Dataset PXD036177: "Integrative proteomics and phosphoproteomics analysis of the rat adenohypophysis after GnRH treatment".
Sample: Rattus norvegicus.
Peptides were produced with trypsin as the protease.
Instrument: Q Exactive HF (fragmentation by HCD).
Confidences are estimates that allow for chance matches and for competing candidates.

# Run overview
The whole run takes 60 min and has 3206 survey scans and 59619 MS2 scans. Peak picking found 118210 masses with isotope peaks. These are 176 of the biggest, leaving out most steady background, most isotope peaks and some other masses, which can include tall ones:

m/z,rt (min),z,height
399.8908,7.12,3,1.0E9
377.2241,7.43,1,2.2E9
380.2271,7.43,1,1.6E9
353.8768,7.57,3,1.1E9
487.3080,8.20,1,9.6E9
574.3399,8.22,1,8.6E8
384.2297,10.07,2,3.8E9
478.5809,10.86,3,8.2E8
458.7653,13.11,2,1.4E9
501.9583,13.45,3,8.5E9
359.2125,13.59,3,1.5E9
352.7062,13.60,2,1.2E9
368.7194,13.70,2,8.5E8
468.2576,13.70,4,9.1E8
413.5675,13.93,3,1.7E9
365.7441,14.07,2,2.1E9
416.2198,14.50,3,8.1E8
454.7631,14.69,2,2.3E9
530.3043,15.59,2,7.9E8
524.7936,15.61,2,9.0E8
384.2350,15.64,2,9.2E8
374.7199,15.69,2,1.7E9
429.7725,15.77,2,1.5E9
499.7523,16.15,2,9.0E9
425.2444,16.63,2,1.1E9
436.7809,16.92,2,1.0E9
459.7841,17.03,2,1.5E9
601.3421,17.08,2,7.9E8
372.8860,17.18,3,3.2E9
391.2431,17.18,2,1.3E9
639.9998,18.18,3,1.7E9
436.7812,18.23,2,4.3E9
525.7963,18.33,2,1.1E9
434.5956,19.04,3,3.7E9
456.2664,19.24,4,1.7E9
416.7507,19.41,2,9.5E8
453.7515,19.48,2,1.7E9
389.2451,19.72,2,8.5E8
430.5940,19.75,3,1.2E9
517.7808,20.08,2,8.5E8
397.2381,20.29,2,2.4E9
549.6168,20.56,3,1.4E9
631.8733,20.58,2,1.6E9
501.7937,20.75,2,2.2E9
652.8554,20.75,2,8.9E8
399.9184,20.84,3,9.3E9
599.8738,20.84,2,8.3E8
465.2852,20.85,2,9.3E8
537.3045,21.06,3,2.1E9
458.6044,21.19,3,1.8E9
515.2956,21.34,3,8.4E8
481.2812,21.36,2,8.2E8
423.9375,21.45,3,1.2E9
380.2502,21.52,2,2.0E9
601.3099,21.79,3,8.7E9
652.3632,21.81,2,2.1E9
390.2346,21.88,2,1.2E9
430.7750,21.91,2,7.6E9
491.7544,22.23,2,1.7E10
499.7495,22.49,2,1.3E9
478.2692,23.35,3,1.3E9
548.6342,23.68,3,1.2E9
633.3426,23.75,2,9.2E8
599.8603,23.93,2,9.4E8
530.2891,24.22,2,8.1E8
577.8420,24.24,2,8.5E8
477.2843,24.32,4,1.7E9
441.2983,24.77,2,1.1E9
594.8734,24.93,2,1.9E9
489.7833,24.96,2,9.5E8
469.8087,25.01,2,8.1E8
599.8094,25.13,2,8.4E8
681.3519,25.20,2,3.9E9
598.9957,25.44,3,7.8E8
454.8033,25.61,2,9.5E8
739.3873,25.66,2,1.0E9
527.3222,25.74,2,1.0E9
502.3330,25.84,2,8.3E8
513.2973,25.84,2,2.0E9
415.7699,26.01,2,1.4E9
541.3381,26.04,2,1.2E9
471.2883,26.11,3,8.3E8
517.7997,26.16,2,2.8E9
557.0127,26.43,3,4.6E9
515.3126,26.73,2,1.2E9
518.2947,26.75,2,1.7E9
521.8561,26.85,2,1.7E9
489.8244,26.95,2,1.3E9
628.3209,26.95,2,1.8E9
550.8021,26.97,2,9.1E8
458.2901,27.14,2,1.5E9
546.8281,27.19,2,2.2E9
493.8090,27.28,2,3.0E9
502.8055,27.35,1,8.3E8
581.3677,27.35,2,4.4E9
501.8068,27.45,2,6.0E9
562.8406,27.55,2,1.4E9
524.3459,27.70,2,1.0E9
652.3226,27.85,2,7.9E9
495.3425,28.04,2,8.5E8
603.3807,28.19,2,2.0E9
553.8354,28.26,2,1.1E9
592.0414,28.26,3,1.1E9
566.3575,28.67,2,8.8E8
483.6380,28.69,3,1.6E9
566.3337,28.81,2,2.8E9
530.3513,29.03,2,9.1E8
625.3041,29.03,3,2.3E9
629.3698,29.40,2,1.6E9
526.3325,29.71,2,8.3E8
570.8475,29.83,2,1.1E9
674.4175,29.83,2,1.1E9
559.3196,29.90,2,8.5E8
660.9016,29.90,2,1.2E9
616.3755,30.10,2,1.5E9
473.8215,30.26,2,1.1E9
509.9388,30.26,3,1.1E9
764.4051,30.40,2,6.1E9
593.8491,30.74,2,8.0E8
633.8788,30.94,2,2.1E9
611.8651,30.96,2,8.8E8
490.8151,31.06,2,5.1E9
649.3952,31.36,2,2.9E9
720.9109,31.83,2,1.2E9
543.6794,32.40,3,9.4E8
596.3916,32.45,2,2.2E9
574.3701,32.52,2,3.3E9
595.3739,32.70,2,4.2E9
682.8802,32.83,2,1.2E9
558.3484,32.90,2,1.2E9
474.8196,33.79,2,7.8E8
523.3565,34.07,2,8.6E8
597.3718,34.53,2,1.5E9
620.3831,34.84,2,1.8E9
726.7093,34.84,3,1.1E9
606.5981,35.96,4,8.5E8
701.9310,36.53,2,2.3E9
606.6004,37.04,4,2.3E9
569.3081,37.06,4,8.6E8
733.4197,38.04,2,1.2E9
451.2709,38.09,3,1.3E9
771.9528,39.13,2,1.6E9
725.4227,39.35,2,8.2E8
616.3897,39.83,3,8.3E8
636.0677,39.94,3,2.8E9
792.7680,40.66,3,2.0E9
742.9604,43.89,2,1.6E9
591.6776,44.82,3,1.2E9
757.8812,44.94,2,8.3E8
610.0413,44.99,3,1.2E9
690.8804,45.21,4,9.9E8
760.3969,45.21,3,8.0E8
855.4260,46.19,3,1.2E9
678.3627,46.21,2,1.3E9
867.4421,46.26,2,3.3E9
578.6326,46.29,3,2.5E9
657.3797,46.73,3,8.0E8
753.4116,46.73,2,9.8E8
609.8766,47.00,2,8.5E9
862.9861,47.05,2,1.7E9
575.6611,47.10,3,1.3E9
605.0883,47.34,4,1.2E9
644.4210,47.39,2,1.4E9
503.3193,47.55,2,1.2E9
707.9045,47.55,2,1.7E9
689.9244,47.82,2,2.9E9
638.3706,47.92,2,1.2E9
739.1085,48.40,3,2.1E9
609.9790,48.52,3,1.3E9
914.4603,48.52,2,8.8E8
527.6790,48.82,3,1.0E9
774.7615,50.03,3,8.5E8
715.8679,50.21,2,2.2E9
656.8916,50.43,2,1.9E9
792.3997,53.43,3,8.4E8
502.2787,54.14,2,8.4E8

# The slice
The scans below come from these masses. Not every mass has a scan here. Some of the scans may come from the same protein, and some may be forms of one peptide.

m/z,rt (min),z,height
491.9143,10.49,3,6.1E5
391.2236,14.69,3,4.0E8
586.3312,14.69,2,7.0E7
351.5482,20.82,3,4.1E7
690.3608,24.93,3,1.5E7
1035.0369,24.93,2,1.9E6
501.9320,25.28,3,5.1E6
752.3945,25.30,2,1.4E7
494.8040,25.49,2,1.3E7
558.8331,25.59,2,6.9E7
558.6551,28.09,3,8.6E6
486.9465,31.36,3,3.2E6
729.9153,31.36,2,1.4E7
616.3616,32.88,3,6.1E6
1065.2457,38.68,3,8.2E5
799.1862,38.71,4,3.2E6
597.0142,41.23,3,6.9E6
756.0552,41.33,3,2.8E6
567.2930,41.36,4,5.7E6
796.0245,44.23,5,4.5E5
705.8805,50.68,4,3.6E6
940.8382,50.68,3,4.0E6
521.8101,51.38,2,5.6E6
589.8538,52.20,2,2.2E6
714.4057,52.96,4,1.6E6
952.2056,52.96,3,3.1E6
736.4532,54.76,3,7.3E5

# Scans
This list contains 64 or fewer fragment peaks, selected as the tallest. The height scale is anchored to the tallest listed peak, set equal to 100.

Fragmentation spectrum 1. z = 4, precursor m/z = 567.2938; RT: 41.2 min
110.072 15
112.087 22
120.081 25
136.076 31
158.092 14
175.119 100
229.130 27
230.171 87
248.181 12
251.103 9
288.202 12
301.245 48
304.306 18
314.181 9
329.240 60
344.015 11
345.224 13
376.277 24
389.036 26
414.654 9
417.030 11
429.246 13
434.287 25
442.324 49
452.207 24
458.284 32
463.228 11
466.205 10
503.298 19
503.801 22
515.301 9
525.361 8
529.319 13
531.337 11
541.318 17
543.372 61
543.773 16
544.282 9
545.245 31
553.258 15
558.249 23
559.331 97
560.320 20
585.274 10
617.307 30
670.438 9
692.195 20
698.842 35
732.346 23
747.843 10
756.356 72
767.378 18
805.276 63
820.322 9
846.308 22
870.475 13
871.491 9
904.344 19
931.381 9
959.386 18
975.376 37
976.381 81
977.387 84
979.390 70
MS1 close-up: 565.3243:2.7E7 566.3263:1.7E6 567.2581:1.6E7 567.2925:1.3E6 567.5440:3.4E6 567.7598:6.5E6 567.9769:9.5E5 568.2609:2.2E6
Fragment matches:
mz,ion
175.12,y1
559.33,b3
230.17,intact tag
756.36,y11++
698.84,y10++
458.28,b2
136.08,imm(Y)
617.31,y9++
120.08,imm(F)
112.09,imm(R-NH3)
767.38,y6
541.32,b3-H2O
543.77,y8++
110.07,imm(H)
158.09,y1-NH3
870.48,b6
531.34,a3
747.84,y11-NH3++
Likeliest peptide: [TMT6plex]-LDTPVDYFYRPETQHR [0.99]
Source protein: General transcription factor 3C polypeptide 5 (Gtf3c5, A1L1K6)

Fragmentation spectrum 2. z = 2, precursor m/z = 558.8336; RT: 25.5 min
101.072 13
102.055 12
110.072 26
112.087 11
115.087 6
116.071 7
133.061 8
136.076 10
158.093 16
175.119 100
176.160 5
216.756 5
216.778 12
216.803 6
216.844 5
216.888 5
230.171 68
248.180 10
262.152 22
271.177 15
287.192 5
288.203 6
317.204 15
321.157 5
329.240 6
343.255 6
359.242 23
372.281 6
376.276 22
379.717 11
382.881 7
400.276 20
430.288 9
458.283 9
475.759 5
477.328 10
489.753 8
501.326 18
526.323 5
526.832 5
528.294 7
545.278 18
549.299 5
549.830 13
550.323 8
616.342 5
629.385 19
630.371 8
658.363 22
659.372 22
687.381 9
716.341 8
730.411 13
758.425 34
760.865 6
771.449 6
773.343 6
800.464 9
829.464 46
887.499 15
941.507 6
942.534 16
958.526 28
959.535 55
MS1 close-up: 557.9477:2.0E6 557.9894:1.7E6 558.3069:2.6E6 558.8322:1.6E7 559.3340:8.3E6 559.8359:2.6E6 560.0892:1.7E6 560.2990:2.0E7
Fragment matches:
mz,ion
175.12,y1
230.17,intact tag
829.46,b6
758.43,b5
359.24,y3
629.39,b4
501.33,b3
158.09,y1-NH3
942.53,b7
317.20,b1
271.18,y2-NH3
549.83,precursor-H2O++
101.07,imm(Q)
102.06,imm(E)
112.09,imm(R-NH3)
687.38,y6
800.46,y7
430.29,b2
550.32,precursor-NH3++
288.20,y2
616.34,y5
Likeliest peptide: [TMT6plex]-SLAQEALR [0.99]
Source protein: Nck-associated protein 1 (Nckap1, P55161)

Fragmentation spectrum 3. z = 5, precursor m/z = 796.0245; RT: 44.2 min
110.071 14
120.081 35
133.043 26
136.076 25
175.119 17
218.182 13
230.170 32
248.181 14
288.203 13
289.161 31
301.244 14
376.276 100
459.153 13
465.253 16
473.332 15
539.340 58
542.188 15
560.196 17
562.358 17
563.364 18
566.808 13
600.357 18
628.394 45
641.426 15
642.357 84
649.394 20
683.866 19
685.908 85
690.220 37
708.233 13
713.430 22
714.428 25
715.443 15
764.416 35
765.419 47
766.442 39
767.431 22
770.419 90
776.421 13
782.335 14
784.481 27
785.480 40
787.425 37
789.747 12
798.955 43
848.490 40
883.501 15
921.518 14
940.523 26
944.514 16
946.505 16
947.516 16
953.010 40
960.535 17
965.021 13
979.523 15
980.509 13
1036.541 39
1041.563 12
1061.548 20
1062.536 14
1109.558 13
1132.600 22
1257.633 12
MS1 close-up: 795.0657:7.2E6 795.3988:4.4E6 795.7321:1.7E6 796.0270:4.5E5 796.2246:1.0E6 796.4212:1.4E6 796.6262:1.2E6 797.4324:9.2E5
Fragment matches:
mz,ion
376.28,y1
685.91,b10++
539.34,y2
628.39,b9++
798.96,b12++
953.01,y15++
848.49,b13++
1036.54,b16++
230.17,intact tag
133.04,imm(C(cam))
136.08,imm(Y)
767.43,b7-H2O
110.07,imm(H)
Likeliest peptide: [TMT6plex]-GGVAAEALK[TMT6plex]DPEVC[Carbamidomethyl]TDPSQLTTHAM[Oxidation]GVNIYK[TMT6plex] [0.60]
Source protein: Large ribosomal subunit protein mL54 (Mrpl54, A6K8A2), if the peptide is right

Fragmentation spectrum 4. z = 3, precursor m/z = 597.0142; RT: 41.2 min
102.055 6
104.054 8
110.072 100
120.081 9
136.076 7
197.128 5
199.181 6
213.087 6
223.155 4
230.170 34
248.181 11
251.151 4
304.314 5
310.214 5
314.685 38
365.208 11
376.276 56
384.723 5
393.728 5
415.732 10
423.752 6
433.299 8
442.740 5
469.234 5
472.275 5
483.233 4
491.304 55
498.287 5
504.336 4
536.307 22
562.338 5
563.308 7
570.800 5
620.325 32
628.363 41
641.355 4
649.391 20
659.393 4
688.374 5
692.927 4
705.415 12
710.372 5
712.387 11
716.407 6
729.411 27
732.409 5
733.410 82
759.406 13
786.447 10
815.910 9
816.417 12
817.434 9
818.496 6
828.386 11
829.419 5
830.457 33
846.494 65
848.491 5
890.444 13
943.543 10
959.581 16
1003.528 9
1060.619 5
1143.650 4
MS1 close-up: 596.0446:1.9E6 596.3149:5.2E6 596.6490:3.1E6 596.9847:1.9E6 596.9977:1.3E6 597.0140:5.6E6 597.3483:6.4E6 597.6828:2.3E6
Fragment matches:
mz,ion
110.07,imm(H)
733.41,b5
846.49,b6
376.28,y1
491.30,y2
628.36,y3
314.69,y3++
230.17,intact tag
830.46,y5
620.33,b4
729.41,y4
959.58,b7
705.42,a5
712.39,y4-NH3
365.21,y4++
943.54,y6
415.73,y5++
120.08,imm(F)
563.31,b3
102.06,imm(E)
818.50,a6
1060.62,b8
472.28,y6++
Likeliest peptide: [TMT6plex]-FGEGIIITTHDK[TMT6plex] [0.99]
Source protein: Activating signal cointegrator 1 complex subunit 3 (Ascc3, F1LPQ2)
Likely interfering peptide: [TMT6plex]-TVEEAMLHIC[Carbamidomethyl]K[TMT6plex] (3+, m/z 597.00): y2 536.31, y3 649.39, b4 688.37, b5 759.41, y4 786.45, b7 1003.53

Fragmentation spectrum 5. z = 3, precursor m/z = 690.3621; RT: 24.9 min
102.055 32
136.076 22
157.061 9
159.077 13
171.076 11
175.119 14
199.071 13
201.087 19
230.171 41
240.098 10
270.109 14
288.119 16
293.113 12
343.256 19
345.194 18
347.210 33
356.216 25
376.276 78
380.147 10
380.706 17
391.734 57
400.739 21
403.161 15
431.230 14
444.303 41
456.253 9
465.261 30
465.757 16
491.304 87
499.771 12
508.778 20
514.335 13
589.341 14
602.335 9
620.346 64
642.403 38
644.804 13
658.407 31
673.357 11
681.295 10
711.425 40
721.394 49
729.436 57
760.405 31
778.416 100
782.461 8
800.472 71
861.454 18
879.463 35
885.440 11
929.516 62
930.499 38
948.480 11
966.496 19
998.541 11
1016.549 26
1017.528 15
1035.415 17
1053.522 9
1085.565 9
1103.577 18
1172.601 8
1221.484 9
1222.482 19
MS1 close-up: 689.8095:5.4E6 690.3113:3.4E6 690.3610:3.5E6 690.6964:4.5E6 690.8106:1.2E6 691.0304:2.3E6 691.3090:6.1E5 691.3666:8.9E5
Fragment matches:
mz,ion
778.42,y5
491.30,y2
376.28,y1
800.47,b6
620.35,y3
929.52,b7
729.44,b5
721.39,y4
230.17,intact tag
444.30,b2
711.43,b5-H2O
642.40,b4
879.46,y6
102.06,imm(E)
760.41,y5-H2O
1016.55,b8
201.09,internal AE
343.26,b1
966.50,y7
1103.58,b9
861.45,y6-H2O
380.71,y5-H2O++
288.12,internal SAE
431.23,y6-H2O++
270.11,internal SAE-H2O
159.08,internal SA
948.48,y7-H2O
998.54,b8-H2O
1085.57,b9-H2O
602.34,y3-H2O
1053.52,y8
1172.60,b10-H2O
782.46,b6-H2O
Likeliest peptide: [TMT6plex]-LTPTSAESSSTGTEDK[TMT6plex] [0.99]
Source protein: Sequestosome-1 (Sqstm1, O08623)

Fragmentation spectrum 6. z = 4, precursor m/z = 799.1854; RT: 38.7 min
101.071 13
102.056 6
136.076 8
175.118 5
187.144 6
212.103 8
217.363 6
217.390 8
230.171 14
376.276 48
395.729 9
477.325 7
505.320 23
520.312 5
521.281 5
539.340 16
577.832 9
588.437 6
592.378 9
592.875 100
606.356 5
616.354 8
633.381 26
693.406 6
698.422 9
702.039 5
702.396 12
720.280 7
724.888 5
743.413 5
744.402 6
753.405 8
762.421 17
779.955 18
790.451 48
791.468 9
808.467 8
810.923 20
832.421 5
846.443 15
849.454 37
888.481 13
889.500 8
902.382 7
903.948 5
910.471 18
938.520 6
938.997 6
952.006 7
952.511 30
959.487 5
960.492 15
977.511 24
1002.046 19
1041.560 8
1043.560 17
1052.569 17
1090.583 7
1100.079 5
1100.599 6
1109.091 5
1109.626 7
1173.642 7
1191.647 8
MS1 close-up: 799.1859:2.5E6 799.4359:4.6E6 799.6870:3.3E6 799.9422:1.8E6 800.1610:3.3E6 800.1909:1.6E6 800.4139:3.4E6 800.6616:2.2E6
Fragment matches:
mz,ion
592.88,b7++
376.28,y1
849.45,y5
952.51,b13++
633.38,y3
977.51,y6
505.32,y2
1002.05,b14++
779.96,b10++
762.42,y4
1043.56,b15-H2O++
1052.57,b15++
960.49,y6-NH3
230.17,intact tag
888.48,b12++
101.07,imm(Q)
698.42,b9++
1191.65,y8
616.35,y3-NH3
212.10,internal PN
808.47,b11++
136.08,imm(Y)
1173.64,y8-H2O
720.28,internal PNYGC[Carbamidomethyl]Q
1100.60,b16-NH3++
102.06,imm(E)
832.42,y5-NH3
Likeliest peptide: [TMT6plex]-ILGENAK[TMT6plex]PNYGC[Carbamidomethyl]QVTIQSEQEK[TMT6plex] [0.99]
Source protein: Activating signal cointegrator 1 complex subunit 3 (Ascc3, F1LPQ2)

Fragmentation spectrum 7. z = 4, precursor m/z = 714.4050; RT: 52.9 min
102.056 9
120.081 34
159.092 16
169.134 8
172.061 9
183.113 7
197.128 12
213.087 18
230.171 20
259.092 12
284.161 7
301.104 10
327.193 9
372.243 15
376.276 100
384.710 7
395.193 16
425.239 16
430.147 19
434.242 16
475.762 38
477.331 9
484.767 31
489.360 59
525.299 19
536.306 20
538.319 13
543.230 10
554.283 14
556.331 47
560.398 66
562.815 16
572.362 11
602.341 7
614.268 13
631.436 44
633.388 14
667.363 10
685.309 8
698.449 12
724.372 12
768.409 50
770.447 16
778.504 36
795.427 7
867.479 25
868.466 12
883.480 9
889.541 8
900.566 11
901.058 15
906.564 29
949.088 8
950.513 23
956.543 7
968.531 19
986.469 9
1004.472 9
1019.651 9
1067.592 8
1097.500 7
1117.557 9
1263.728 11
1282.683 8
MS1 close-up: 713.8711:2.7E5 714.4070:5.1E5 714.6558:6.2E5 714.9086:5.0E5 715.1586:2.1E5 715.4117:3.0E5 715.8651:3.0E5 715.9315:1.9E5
Fragment matches:
mz,ion
376.28,y1
560.40,y3
489.36,y2
768.41,b6
556.33,b4
631.44,y4
778.50,y5
120.08,imm(F)
906.56,y6
867.48,b7
950.51,b8-H2O
230.17,intact tag
968.53,b8
213.09,internal PD
425.24,internal PVLD
372.24,b2
554.28,internal PVLDE
538.32,b4-H2O
197.13,internal PV
1263.73,y9
667.36,internal PVLDEI
1019.65,y7
102.06,imm(E)
169.13,internal PV-CO
1282.68,b12
1067.59,b9
889.54,y6-NH3
284.16,internal SPV
Likeliest peptide: [TMT6plex]-AAPSPDVTVGASPVLDEIQFAALK[TMT6plex] [0.99]
Source protein: Splicing factor, arginine/serine-rich 14 (Predicted) (Sugp2, A6KA71)

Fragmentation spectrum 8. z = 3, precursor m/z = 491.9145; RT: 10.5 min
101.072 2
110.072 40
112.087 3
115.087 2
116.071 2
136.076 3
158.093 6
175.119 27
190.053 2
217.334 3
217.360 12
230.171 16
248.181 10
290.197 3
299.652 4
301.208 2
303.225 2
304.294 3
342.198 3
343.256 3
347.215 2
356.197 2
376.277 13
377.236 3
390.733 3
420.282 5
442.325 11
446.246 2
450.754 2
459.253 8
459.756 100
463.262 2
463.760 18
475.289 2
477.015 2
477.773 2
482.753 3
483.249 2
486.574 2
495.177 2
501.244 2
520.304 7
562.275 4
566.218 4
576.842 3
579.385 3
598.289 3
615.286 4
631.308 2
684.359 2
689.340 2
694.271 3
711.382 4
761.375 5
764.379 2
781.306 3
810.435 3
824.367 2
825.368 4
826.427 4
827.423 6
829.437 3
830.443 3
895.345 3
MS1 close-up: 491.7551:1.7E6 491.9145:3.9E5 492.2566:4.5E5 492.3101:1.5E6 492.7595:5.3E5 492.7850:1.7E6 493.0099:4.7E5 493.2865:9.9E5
Fragment matches:
mz,ion
110.07,imm(H)
175.12,y1
230.17,intact tag
442.33,b2
158.09,y1-NH3
566.22,y4
290.20,b3++
579.39,b3
112.09,imm(R-NH3)
343.26,b1
390.73,b5++
781.31,y6
895.35,y7
694.27,y5
347.22,b4++
495.18,y3
101.07,imm(Q)
446.25,b6-NH3++
Likeliest peptide: [TMT6plex]-LVHNSQAC[Carbamidomethyl]C[Carbamidomethyl]R [0.99]
Source protein: Arginine-glutamic acid dipeptide repeats protein (Rere, Q62901)

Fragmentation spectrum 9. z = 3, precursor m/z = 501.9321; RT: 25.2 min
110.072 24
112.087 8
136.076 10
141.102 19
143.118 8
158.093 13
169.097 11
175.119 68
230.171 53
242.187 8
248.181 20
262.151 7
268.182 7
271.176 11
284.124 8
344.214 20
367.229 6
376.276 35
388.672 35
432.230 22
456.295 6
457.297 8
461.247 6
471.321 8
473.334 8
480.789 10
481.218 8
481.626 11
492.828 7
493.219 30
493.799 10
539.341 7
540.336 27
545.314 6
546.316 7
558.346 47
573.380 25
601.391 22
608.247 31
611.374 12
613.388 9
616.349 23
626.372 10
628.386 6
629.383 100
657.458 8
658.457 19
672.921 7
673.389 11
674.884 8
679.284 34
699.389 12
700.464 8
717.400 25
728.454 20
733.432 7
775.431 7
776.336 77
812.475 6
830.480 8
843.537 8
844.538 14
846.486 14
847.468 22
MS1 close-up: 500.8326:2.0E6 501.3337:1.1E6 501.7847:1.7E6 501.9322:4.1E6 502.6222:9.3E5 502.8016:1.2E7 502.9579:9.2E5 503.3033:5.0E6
Fragment matches:
mz,ion
629.38,b5
776.34,y7
175.12,y1
230.17,intact tag
558.35,b4
388.67,y7++
679.28,y6
608.25,y5
493.22,y4
540.34,b4-H2O
601.39,a5
728.45,b6
141.10,internal PA-CO
158.09,y1-NH3
611.37,b5-H2O
169.10,internal PA
284.12,internal PAD
112.09,imm(R-NH3)
262.15,y2
Likeliest peptide: [TMT6plex]-AGLSAVPADAC[Carbamidomethyl]SR [0.99]
Source protein: a variant or close relative of N-acylneuraminate cytidylyltransferase (Cmas, P69060)

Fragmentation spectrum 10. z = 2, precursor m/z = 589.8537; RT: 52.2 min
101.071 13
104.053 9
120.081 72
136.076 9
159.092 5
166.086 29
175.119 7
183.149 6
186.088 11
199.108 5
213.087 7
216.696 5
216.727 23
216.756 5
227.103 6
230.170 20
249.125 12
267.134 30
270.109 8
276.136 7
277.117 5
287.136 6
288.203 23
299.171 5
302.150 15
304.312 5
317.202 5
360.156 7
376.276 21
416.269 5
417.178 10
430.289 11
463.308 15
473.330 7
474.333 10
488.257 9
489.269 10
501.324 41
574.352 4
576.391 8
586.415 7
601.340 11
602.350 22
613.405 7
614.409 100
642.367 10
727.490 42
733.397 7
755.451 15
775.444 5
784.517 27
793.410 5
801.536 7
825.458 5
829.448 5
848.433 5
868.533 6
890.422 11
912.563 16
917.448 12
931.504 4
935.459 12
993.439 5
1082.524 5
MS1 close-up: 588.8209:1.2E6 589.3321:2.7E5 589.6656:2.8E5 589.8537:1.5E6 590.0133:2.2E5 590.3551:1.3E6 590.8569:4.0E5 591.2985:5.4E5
Fragment matches:
mz,ion
614.41,b4
120.08,imm(F)
727.49,b5
501.32,b3
267.13,y2
166.09,y1
784.52,b6
230.17,intact tag
912.56,b7
101.07,imm(Q)
249.13,y2-H2O
430.29,b2
186.09,internal GQ
473.33,a3
586.42,a4
287.14,internal GQT
299.17,internal LGQ
317.20,b1
Likeliest peptide: [TMT6plex]-SLALLGQTF [0.99]
Source protein: Splicing factor, arginine/serine-rich 14 (Predicted) (Sugp2, A6KA71)

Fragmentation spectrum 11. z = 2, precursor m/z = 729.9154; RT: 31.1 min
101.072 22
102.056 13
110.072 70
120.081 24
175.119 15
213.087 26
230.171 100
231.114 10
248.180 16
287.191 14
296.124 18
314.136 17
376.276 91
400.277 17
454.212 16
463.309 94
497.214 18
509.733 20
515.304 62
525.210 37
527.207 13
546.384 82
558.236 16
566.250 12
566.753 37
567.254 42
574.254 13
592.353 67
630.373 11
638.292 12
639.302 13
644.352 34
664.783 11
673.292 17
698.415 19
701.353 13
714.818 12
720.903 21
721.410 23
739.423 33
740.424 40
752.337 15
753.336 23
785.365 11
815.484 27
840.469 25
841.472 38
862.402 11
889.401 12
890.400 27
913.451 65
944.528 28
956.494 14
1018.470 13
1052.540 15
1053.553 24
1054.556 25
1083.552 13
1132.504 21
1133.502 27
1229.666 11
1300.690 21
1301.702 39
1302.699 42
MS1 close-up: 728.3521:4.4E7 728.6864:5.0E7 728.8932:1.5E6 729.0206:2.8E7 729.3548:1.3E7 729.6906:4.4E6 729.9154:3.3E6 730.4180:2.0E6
Fragment matches:
mz,ion
230.17,intact tag
376.28,y1
546.38,y3
913.45,b7
515.30,b3
644.35,b4
944.53,y7
815.48,y6
721.41,precursor-NH3++
720.90,precursor-H2O++
400.28,b2
287.19,b1
1083.55,b9
102.06,imm(E)
Likeliest peptide: [TMT6plex]-GIDEGPDGLK[TMT6plex] [0.99]
Source protein: Glycerol-3-phosphate dehydrogenase [NAD(+)] (Gpd1l, D3ZAP9)

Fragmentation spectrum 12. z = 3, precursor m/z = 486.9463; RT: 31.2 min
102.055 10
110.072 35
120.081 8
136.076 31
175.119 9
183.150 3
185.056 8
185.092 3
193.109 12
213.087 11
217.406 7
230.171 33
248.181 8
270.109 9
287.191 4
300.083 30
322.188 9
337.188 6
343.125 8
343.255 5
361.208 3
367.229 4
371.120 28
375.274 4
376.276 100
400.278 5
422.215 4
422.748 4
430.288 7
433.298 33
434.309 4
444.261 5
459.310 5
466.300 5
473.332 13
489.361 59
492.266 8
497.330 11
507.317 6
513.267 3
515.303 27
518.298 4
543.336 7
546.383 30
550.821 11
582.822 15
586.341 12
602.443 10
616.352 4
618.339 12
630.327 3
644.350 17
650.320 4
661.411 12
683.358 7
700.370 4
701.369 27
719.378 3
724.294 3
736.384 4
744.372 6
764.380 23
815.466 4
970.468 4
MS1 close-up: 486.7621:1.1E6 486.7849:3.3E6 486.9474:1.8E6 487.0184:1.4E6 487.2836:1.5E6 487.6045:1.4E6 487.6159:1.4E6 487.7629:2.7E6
Same neutral mass as scan 11, at another charge and at about the same time. Recurring here: scan 11's b1, b2, b3, b4, y1 and y3.
Fragment matches:
mz,ion
376.28,y1
489.36,y2
230.17,intact tag
546.38,y3
515.30,b3
701.37,b5
644.35,b4
661.41,y4
102.06,imm(E)
270.11,internal GPD
683.36,b5-H2O
400.28,b2
616.35,a4
287.19,b1
970.47,b8
Likeliest peptide: [TMT6plex]-GIDEGPDGLK[TMT6plex] [0.99]
Source protein: Glycerol-3-phosphate dehydrogenase [NAD(+)] (Gpd1l, D3ZAP9)

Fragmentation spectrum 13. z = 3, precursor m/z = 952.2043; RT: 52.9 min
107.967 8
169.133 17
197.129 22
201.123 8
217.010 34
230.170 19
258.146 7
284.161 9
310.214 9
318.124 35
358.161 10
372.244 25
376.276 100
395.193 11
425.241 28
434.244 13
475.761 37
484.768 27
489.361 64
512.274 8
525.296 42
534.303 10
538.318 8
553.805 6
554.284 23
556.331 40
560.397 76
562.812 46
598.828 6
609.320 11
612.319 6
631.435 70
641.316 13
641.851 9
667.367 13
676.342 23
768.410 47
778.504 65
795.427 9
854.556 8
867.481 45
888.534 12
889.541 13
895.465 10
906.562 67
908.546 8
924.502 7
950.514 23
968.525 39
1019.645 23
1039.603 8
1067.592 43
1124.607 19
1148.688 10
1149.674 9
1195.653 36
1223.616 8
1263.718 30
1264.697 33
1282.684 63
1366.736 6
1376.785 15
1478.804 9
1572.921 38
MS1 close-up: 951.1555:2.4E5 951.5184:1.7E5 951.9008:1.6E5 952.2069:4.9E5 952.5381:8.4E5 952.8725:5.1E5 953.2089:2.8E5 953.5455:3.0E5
Same neutral mass as scan 7, in a different charge state and at about the same time. Shared peaks include that scan's y1, y2, y3, y4, y5, y6, y7 and y9.
Fragment matches:
mz,ion
376.28,y1
560.40,y3
631.44,y4
906.56,y6
778.50,y5
489.36,y2
1282.68,b12
768.41,b6
867.48,b7
1067.59,b9
556.33,b4
968.53,b8
1572.92,y12
1195.65,b11
1263.72,y9
425.24,internal PVLD
372.24,b2
1019.65,y7
554.28,internal PVLDE
950.51,b8-H2O
197.13,internal PV
1124.61,b10
230.17,intact tag
169.13,internal PV-CO
667.37,internal PVLDEI
889.54,y6-NH3
358.16,internal LDE
1148.69,y8
1478.80,b14
284.16,internal SPV
310.21,internal PVL
512.27,internal PDVTV
538.32,b4-H2O
201.12,internal VT
1039.60,a9
258.15,internal TVG
Likeliest peptide: [TMT6plex]-AAPSPDVTVGASPVLDEIQFAALK[TMT6plex] [0.99]
Source protein: Splicing factor, arginine/serine-rich 14 (Predicted) (Sugp2, A6KA71)

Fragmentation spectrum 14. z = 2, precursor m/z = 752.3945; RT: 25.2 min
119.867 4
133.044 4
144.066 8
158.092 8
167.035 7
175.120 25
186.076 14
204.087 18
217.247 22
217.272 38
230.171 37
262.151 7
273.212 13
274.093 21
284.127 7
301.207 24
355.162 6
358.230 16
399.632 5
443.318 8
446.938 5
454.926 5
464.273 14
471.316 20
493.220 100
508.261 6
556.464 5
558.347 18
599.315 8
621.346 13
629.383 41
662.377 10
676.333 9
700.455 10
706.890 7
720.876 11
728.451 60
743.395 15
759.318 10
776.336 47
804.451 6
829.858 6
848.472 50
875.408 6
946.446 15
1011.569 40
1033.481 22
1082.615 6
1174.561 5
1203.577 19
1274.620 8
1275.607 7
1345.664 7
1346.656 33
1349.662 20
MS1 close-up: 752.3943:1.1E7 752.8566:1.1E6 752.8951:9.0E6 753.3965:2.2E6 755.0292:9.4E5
The same neutral mass as scan 9, in a different charge state and at about the same time. Recurring here: that scan's b4, b5, b6, y1, y2, y4 and y7.
Fragment matches:
mz,ion
493.22,y4
728.45,b6
776.34,y7
629.38,b5
1011.57,b9
230.17,intact tag
175.12,y1
301.21,b1
1033.48,y10
471.32,b3
1203.58,y12
558.35,b4
358.23,b2
743.40,precursor-H2O++
946.45,y9
273.21,a1
700.46,a6
759.32,y7-NH3
158.09,y1-NH3
443.32,a3
262.15,y2
1082.62,b10
875.41,y8
355.16,internal PADA
133.04,imm(C(cam))
Likeliest peptide: [TMT6plex]-AGLSAVPADAC[Carbamidomethyl]SR [0.99]
Source protein: a variant or close relative of N-acylneuraminate cytidylyltransferase (Cmas, P69060)

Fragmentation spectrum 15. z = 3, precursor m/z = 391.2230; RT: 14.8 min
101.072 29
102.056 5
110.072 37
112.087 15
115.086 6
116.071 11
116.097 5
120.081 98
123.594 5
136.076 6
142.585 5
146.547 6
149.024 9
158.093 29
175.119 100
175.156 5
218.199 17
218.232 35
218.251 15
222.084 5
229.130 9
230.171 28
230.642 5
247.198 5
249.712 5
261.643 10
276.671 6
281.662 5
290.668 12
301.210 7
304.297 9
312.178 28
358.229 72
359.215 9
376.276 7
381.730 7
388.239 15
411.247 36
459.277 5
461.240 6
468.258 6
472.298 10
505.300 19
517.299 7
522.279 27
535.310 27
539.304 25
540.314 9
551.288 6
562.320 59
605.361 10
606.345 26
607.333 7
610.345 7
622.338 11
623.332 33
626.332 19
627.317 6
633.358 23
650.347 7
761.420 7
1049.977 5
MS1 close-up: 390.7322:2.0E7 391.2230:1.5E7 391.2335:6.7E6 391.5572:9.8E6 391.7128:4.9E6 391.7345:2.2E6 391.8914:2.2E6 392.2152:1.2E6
Fragment matches:
mz,ion
175.12,y1
120.08,imm(F)
358.23,b1
562.32,b3
110.07,imm(H)
411.25,y3
101.07,imm(Q)
158.09,y1-NH3
312.18,y2
230.17,intact tag
522.28,y4-NH3
539.30,y4
633.36,b4
505.30,b2
112.09,imm(R-NH3)
261.64,y4-NH3++
605.36,a4
610.35,y5
761.42,b5
650.35,y6-NH3
Likeliest peptide: [TMT6plex]-QFGAQVHR [0.99]
Source protein: N-acylneuraminate cytidylyltransferase (Cmas, P69060)

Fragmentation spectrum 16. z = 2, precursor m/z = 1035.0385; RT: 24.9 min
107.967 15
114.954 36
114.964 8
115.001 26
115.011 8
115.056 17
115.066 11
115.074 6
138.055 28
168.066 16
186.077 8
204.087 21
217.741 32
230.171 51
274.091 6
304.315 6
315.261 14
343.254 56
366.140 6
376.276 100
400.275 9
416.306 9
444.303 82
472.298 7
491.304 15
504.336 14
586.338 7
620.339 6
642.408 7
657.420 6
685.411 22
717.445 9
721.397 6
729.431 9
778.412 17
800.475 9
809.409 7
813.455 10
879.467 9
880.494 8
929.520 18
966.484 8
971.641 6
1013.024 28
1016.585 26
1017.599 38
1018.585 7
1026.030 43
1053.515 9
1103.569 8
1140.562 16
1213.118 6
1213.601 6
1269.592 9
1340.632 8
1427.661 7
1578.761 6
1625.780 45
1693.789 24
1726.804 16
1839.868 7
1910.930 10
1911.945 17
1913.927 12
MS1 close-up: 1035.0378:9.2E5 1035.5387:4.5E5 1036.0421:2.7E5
Same neutral mass as scan 5, in a different charge state and at about the same time. The peaks in common include scan 5's y1, y2, y3, y4, y5, y6, y7 and y8.
Fragment matches:
mz,ion
376.28,y1
444.30,b2
343.25,b1
230.17,intact tag
1625.78,y14
1026.03,precursor-H2O++
1693.79,b15
929.52,b7
778.41,y5
1140.56,y9
1726.80,y15
491.30,y2
315.26,a1
729.43,b5
1053.52,y8
416.31,a2
800.48,b6
1269.59,y10
879.47,y6
1340.63,y11
1103.57,b9
966.48,y7
1427.66,y12
642.41,b4
721.40,y4
620.34,y3
1578.76,b14
Likeliest peptide: [TMT6plex]-LTPTSAESSSTGTEDK[TMT6plex] [0.99]
Source protein: Sequestosome-1 (Sqstm1, O08623)

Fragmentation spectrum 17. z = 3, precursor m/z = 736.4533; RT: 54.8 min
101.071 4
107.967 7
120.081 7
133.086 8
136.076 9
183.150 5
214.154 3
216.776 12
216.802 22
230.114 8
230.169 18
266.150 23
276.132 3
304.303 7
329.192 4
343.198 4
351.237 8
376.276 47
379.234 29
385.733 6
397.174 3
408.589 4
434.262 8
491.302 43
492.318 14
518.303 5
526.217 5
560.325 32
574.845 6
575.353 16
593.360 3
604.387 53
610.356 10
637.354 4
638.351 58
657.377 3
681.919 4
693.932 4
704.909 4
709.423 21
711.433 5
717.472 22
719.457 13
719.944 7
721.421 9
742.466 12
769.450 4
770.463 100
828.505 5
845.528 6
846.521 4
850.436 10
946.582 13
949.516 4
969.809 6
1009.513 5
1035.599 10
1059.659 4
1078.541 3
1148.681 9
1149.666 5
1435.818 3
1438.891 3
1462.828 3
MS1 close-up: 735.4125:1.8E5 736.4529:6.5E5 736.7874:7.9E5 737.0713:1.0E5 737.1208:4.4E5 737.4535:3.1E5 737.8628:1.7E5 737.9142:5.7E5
Fragment matches:
mz,ion
770.46,b5
604.39,y3
376.28,y1
491.30,y2
560.33,b3
379.23,internal LPPA
266.15,internal PPA
717.47,y4
230.17,intact tag
492.32,internal PPALL
946.58,y6
742.47,a5
1035.60,b8
1148.68,b9
230.11,internal TQ
845.53,y5
828.51,y5-NH3
101.07,imm(Q)
1059.66,y7
343.20,internal LTQ
657.38,b4
Likeliest peptide: [TMT6plex]-TTQPLPPALLTQLLDK[TMT6plex] [0.99]
Source protein: Mitogen-activated protein kinase kinase kinase kinase (Map4k2, A6HZG5)

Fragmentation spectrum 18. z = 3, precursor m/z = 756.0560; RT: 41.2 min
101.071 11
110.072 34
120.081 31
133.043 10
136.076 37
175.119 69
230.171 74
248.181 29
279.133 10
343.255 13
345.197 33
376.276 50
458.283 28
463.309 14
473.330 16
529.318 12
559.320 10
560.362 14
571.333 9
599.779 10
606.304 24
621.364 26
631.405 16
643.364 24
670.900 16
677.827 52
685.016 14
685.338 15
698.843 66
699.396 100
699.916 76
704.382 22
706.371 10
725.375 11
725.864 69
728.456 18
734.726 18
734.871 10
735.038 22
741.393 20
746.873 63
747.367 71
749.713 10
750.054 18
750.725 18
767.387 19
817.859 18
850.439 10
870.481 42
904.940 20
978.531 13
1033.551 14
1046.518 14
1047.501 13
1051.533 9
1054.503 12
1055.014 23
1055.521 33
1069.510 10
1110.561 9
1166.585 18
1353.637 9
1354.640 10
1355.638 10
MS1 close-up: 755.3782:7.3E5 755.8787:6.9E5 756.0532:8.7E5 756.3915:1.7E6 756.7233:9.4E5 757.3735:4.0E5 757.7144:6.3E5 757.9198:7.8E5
Same neutral mass as scan 1, at another charge and at about the same time. Recurring here: that scan's b2, b6, y1, y6 and y10++.
Fragment matches:
mz,ion
230.17,intact tag
175.12,y1
698.84,y10++
870.48,b6
136.08,imm(Y)
110.07,imm(H)
120.08,imm(F)
458.28,b2
904.94,y14++
741.39,b10-H2O++
767.39,y6
750.05,precursor-H2O+++
1046.52,b15++
1033.55,b7
343.26,b1
101.07,imm(Q)
1069.51,y8-NH3
Likeliest peptide: [TMT6plex]-LDTPVDYFYRPETQHR [0.90]
Source protein: General transcription factor 3C polypeptide 5 (Gtf3c5, A1L1K6)

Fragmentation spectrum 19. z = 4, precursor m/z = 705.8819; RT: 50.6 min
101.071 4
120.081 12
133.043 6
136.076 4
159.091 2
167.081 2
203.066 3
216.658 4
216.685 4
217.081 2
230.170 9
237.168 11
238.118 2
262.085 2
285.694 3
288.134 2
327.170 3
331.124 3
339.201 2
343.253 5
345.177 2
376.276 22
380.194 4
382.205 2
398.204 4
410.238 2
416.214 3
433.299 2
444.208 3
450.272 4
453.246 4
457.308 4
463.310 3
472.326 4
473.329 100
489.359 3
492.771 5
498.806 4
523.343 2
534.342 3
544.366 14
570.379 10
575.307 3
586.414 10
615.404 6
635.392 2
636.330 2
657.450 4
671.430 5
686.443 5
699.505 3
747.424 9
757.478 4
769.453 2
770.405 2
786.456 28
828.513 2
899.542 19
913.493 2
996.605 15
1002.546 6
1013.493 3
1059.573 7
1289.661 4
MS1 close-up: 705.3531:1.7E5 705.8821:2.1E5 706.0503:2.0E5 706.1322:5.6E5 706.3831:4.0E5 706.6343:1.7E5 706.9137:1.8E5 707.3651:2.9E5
Fragment matches:
mz,ion
473.33,y2
786.46,b5
376.28,y1
899.54,b6
237.17,y2++
570.38,b3
586.41,y3
230.17,intact tag
1059.57,b7
133.04,imm(C(cam))
671.43,b4
1289.66,b9
101.07,imm(Q)
331.12,internal SDQ
444.21,internal LSDQ
699.51,y4
203.07,internal SD
217.08,internal TD
262.09,internal C[Carbamidomethyl]T
Likeliest peptide: [TMT6plex]-NLITDIC[Carbamidomethyl]TEQC[Carbamidomethyl]TLSDQLLPK[TMT6plex] [0.98]
Source protein: Nck-associated protein 1 (Nckap1, P55161)

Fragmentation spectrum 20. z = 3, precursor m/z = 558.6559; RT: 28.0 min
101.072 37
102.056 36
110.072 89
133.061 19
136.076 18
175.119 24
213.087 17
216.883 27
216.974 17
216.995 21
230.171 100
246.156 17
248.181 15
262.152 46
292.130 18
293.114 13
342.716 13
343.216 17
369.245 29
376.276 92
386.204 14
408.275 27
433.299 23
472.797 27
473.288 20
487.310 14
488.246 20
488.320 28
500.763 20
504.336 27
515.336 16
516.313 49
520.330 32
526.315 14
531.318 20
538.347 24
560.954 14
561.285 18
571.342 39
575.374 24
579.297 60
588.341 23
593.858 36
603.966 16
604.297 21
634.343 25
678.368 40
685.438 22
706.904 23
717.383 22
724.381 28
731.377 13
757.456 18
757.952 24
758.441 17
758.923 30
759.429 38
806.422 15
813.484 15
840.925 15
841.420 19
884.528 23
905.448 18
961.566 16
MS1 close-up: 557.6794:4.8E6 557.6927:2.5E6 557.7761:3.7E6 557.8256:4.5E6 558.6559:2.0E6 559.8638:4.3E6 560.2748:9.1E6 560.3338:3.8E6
Fragment matches:
mz,ion
230.17,intact tag
262.15,y2
593.86,b6++
102.06,imm(E)
520.33,b5-H2O++
472.80,b4++
175.12,y1
706.90,b8++
488.25,y4
Likeliest peptide: [TMT6plex]-K[TMT6plex]LEDLEPESR [0.90]
Source protein: Large ribosomal subunit protein mL54 (Mrpl54, A6K8A2)

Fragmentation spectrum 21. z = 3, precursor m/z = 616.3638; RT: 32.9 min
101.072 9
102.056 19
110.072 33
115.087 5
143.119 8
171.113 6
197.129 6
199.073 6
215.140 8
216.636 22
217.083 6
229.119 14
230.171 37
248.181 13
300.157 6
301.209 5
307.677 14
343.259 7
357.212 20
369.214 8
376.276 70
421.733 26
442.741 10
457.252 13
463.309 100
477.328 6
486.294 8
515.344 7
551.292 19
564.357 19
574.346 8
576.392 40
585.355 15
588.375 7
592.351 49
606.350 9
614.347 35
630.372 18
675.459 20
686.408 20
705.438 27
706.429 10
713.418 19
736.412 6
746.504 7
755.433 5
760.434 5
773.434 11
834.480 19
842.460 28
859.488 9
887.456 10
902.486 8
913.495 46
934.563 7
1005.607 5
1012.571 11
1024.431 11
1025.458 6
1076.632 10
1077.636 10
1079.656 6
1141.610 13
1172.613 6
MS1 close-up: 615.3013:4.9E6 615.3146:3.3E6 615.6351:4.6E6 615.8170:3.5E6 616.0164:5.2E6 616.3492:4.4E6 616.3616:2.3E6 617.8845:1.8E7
Fragment matches:
mz,ion
463.31,y2
376.28,y1
576.39,y3
230.17,intact tag
686.41,b5
675.46,y4
102.06,imm(E)
585.36,b4
773.43,b6
101.07,imm(Q)
902.49,b7
746.50,y5
1172.61,b10
736.41,y13-H2O++
755.43,b6-H2O
Likeliest peptide: [TMT6plex]-QGGITSEQAAVISK[TMT6plex] [0.99]
Source protein: COMM domain-containing protein 1 (Commd1, A0ABK0LU39)

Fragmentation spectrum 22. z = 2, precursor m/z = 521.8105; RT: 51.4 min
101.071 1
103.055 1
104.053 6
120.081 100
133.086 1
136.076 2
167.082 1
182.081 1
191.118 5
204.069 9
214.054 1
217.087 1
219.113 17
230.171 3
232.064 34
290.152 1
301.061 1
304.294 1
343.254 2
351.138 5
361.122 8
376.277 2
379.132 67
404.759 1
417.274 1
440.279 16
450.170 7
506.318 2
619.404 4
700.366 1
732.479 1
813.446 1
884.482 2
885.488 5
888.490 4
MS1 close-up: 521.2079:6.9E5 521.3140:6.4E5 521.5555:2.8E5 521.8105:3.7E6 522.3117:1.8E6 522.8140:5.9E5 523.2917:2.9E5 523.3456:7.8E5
Fragment matches: none
Likeliest peptide: no reliable match

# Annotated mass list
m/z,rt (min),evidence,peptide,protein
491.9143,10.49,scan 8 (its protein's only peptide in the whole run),[TMT6plex]-LVHNSQAC[Carbamidomethyl]C[Carbamidomethyl]R,Rere (rests on one peptide)
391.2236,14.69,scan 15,[TMT6plex]-QFGAQVHR,Cmas
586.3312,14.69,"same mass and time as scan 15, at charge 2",[TMT6plex]-QFGAQVHR,Cmas
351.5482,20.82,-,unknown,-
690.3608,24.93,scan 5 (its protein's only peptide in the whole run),[TMT6plex]-LTPTSAESSSTGTEDK[TMT6plex],Sqstm1 (rests on one peptide)
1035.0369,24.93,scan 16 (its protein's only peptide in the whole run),[TMT6plex]-LTPTSAESSSTGTEDK[TMT6plex],Sqstm1 (rests on one peptide)
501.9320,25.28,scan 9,[TMT6plex]-AGLSAVPADAC[Carbamidomethyl]SR,a variant or close relative of Cmas
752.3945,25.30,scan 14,[TMT6plex]-AGLSAVPADAC[Carbamidomethyl]SR,a variant or close relative of Cmas
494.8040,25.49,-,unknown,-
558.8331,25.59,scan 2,[TMT6plex]-SLAQEALR,Nckap1
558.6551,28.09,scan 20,[TMT6plex]-K[TMT6plex]LEDLEPESR,Mrpl54
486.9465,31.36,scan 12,[TMT6plex]-GIDEGPDGLK[TMT6plex],Gpd1l
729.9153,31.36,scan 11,[TMT6plex]-GIDEGPDGLK[TMT6plex],Gpd1l
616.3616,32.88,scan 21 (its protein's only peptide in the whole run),[TMT6plex]-QGGITSEQAAVISK[TMT6plex],Commd1 (rests on one peptide)
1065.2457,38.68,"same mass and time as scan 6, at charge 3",[TMT6plex]-ILGENAK[TMT6plex]PNYGC[Carbamidomethyl]QVTIQSEQEK[TMT6plex],Ascc3
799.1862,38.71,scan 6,[TMT6plex]-ILGENAK[TMT6plex]PNYGC[Carbamidomethyl]QVTIQSEQEK[TMT6plex],Ascc3
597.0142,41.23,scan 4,[TMT6plex]-FGEGIIITTHDK[TMT6plex],Ascc3
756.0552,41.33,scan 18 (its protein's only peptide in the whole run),[TMT6plex]-LDTPVDYFYRPETQHR,Gtf3c5 (rests on one peptide)
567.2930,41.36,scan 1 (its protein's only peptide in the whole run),[TMT6plex]-LDTPVDYFYRPETQHR,Gtf3c5 (rests on one peptide)
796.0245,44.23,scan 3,[TMT6plex]-GGVAAEALK[TMT6plex]DPEVC[Carbamidomethyl]TDPSQLTTHAM[Oxidation]GVNIYK[TMT6plex] (uncertain),"Mrpl54, if the peptide is right"
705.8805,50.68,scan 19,[TMT6plex]-NLITDIC[Carbamidomethyl]TEQC[Carbamidomethyl]TLSDQLLPK[TMT6plex],Nckap1
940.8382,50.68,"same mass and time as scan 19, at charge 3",[TMT6plex]-NLITDIC[Carbamidomethyl]TEQC[Carbamidomethyl]TLSDQLLPK[TMT6plex],Nckap1
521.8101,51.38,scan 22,unknown,-
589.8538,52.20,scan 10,[TMT6plex]-SLALLGQTF,Sugp2
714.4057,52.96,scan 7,[TMT6plex]-AAPSPDVTVGASPVLDEIQFAALK[TMT6plex],Sugp2
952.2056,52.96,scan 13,[TMT6plex]-AAPSPDVTVGASPVLDEIQFAALK[TMT6plex],Sugp2
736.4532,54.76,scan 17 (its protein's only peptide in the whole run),[TMT6plex]-TTQPLPPALLTQLLDK[TMT6plex],Map4k2 (rests on one peptide)

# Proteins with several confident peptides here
- Scans 2 and 19: 2 peptides of Nck-associated protein 1 (Nckap1, P55161). These scans cover residues 612-631 and 918-925 of its 1128 residues.
- Scans 4 and 6: 2 peptides of Activating signal cointegrator 1 complex subunit 3 (Ascc3, F1LPQ2). These scans cover residues 313-334 and 862-873 of its 2197 residues.
- Scans 7, 10 and 13: 2 peptides of Splicing factor, arginine/serine-rich 14 (Predicted) (Sugp2, A6KA71). These scans cover residues 264-287 and 469-477 of its 1068 residues.
- Scans 9, 14 and 15: 2 peptides of N-acylneuraminate cytidylyltransferase (Cmas, P69060) or of its close relatives.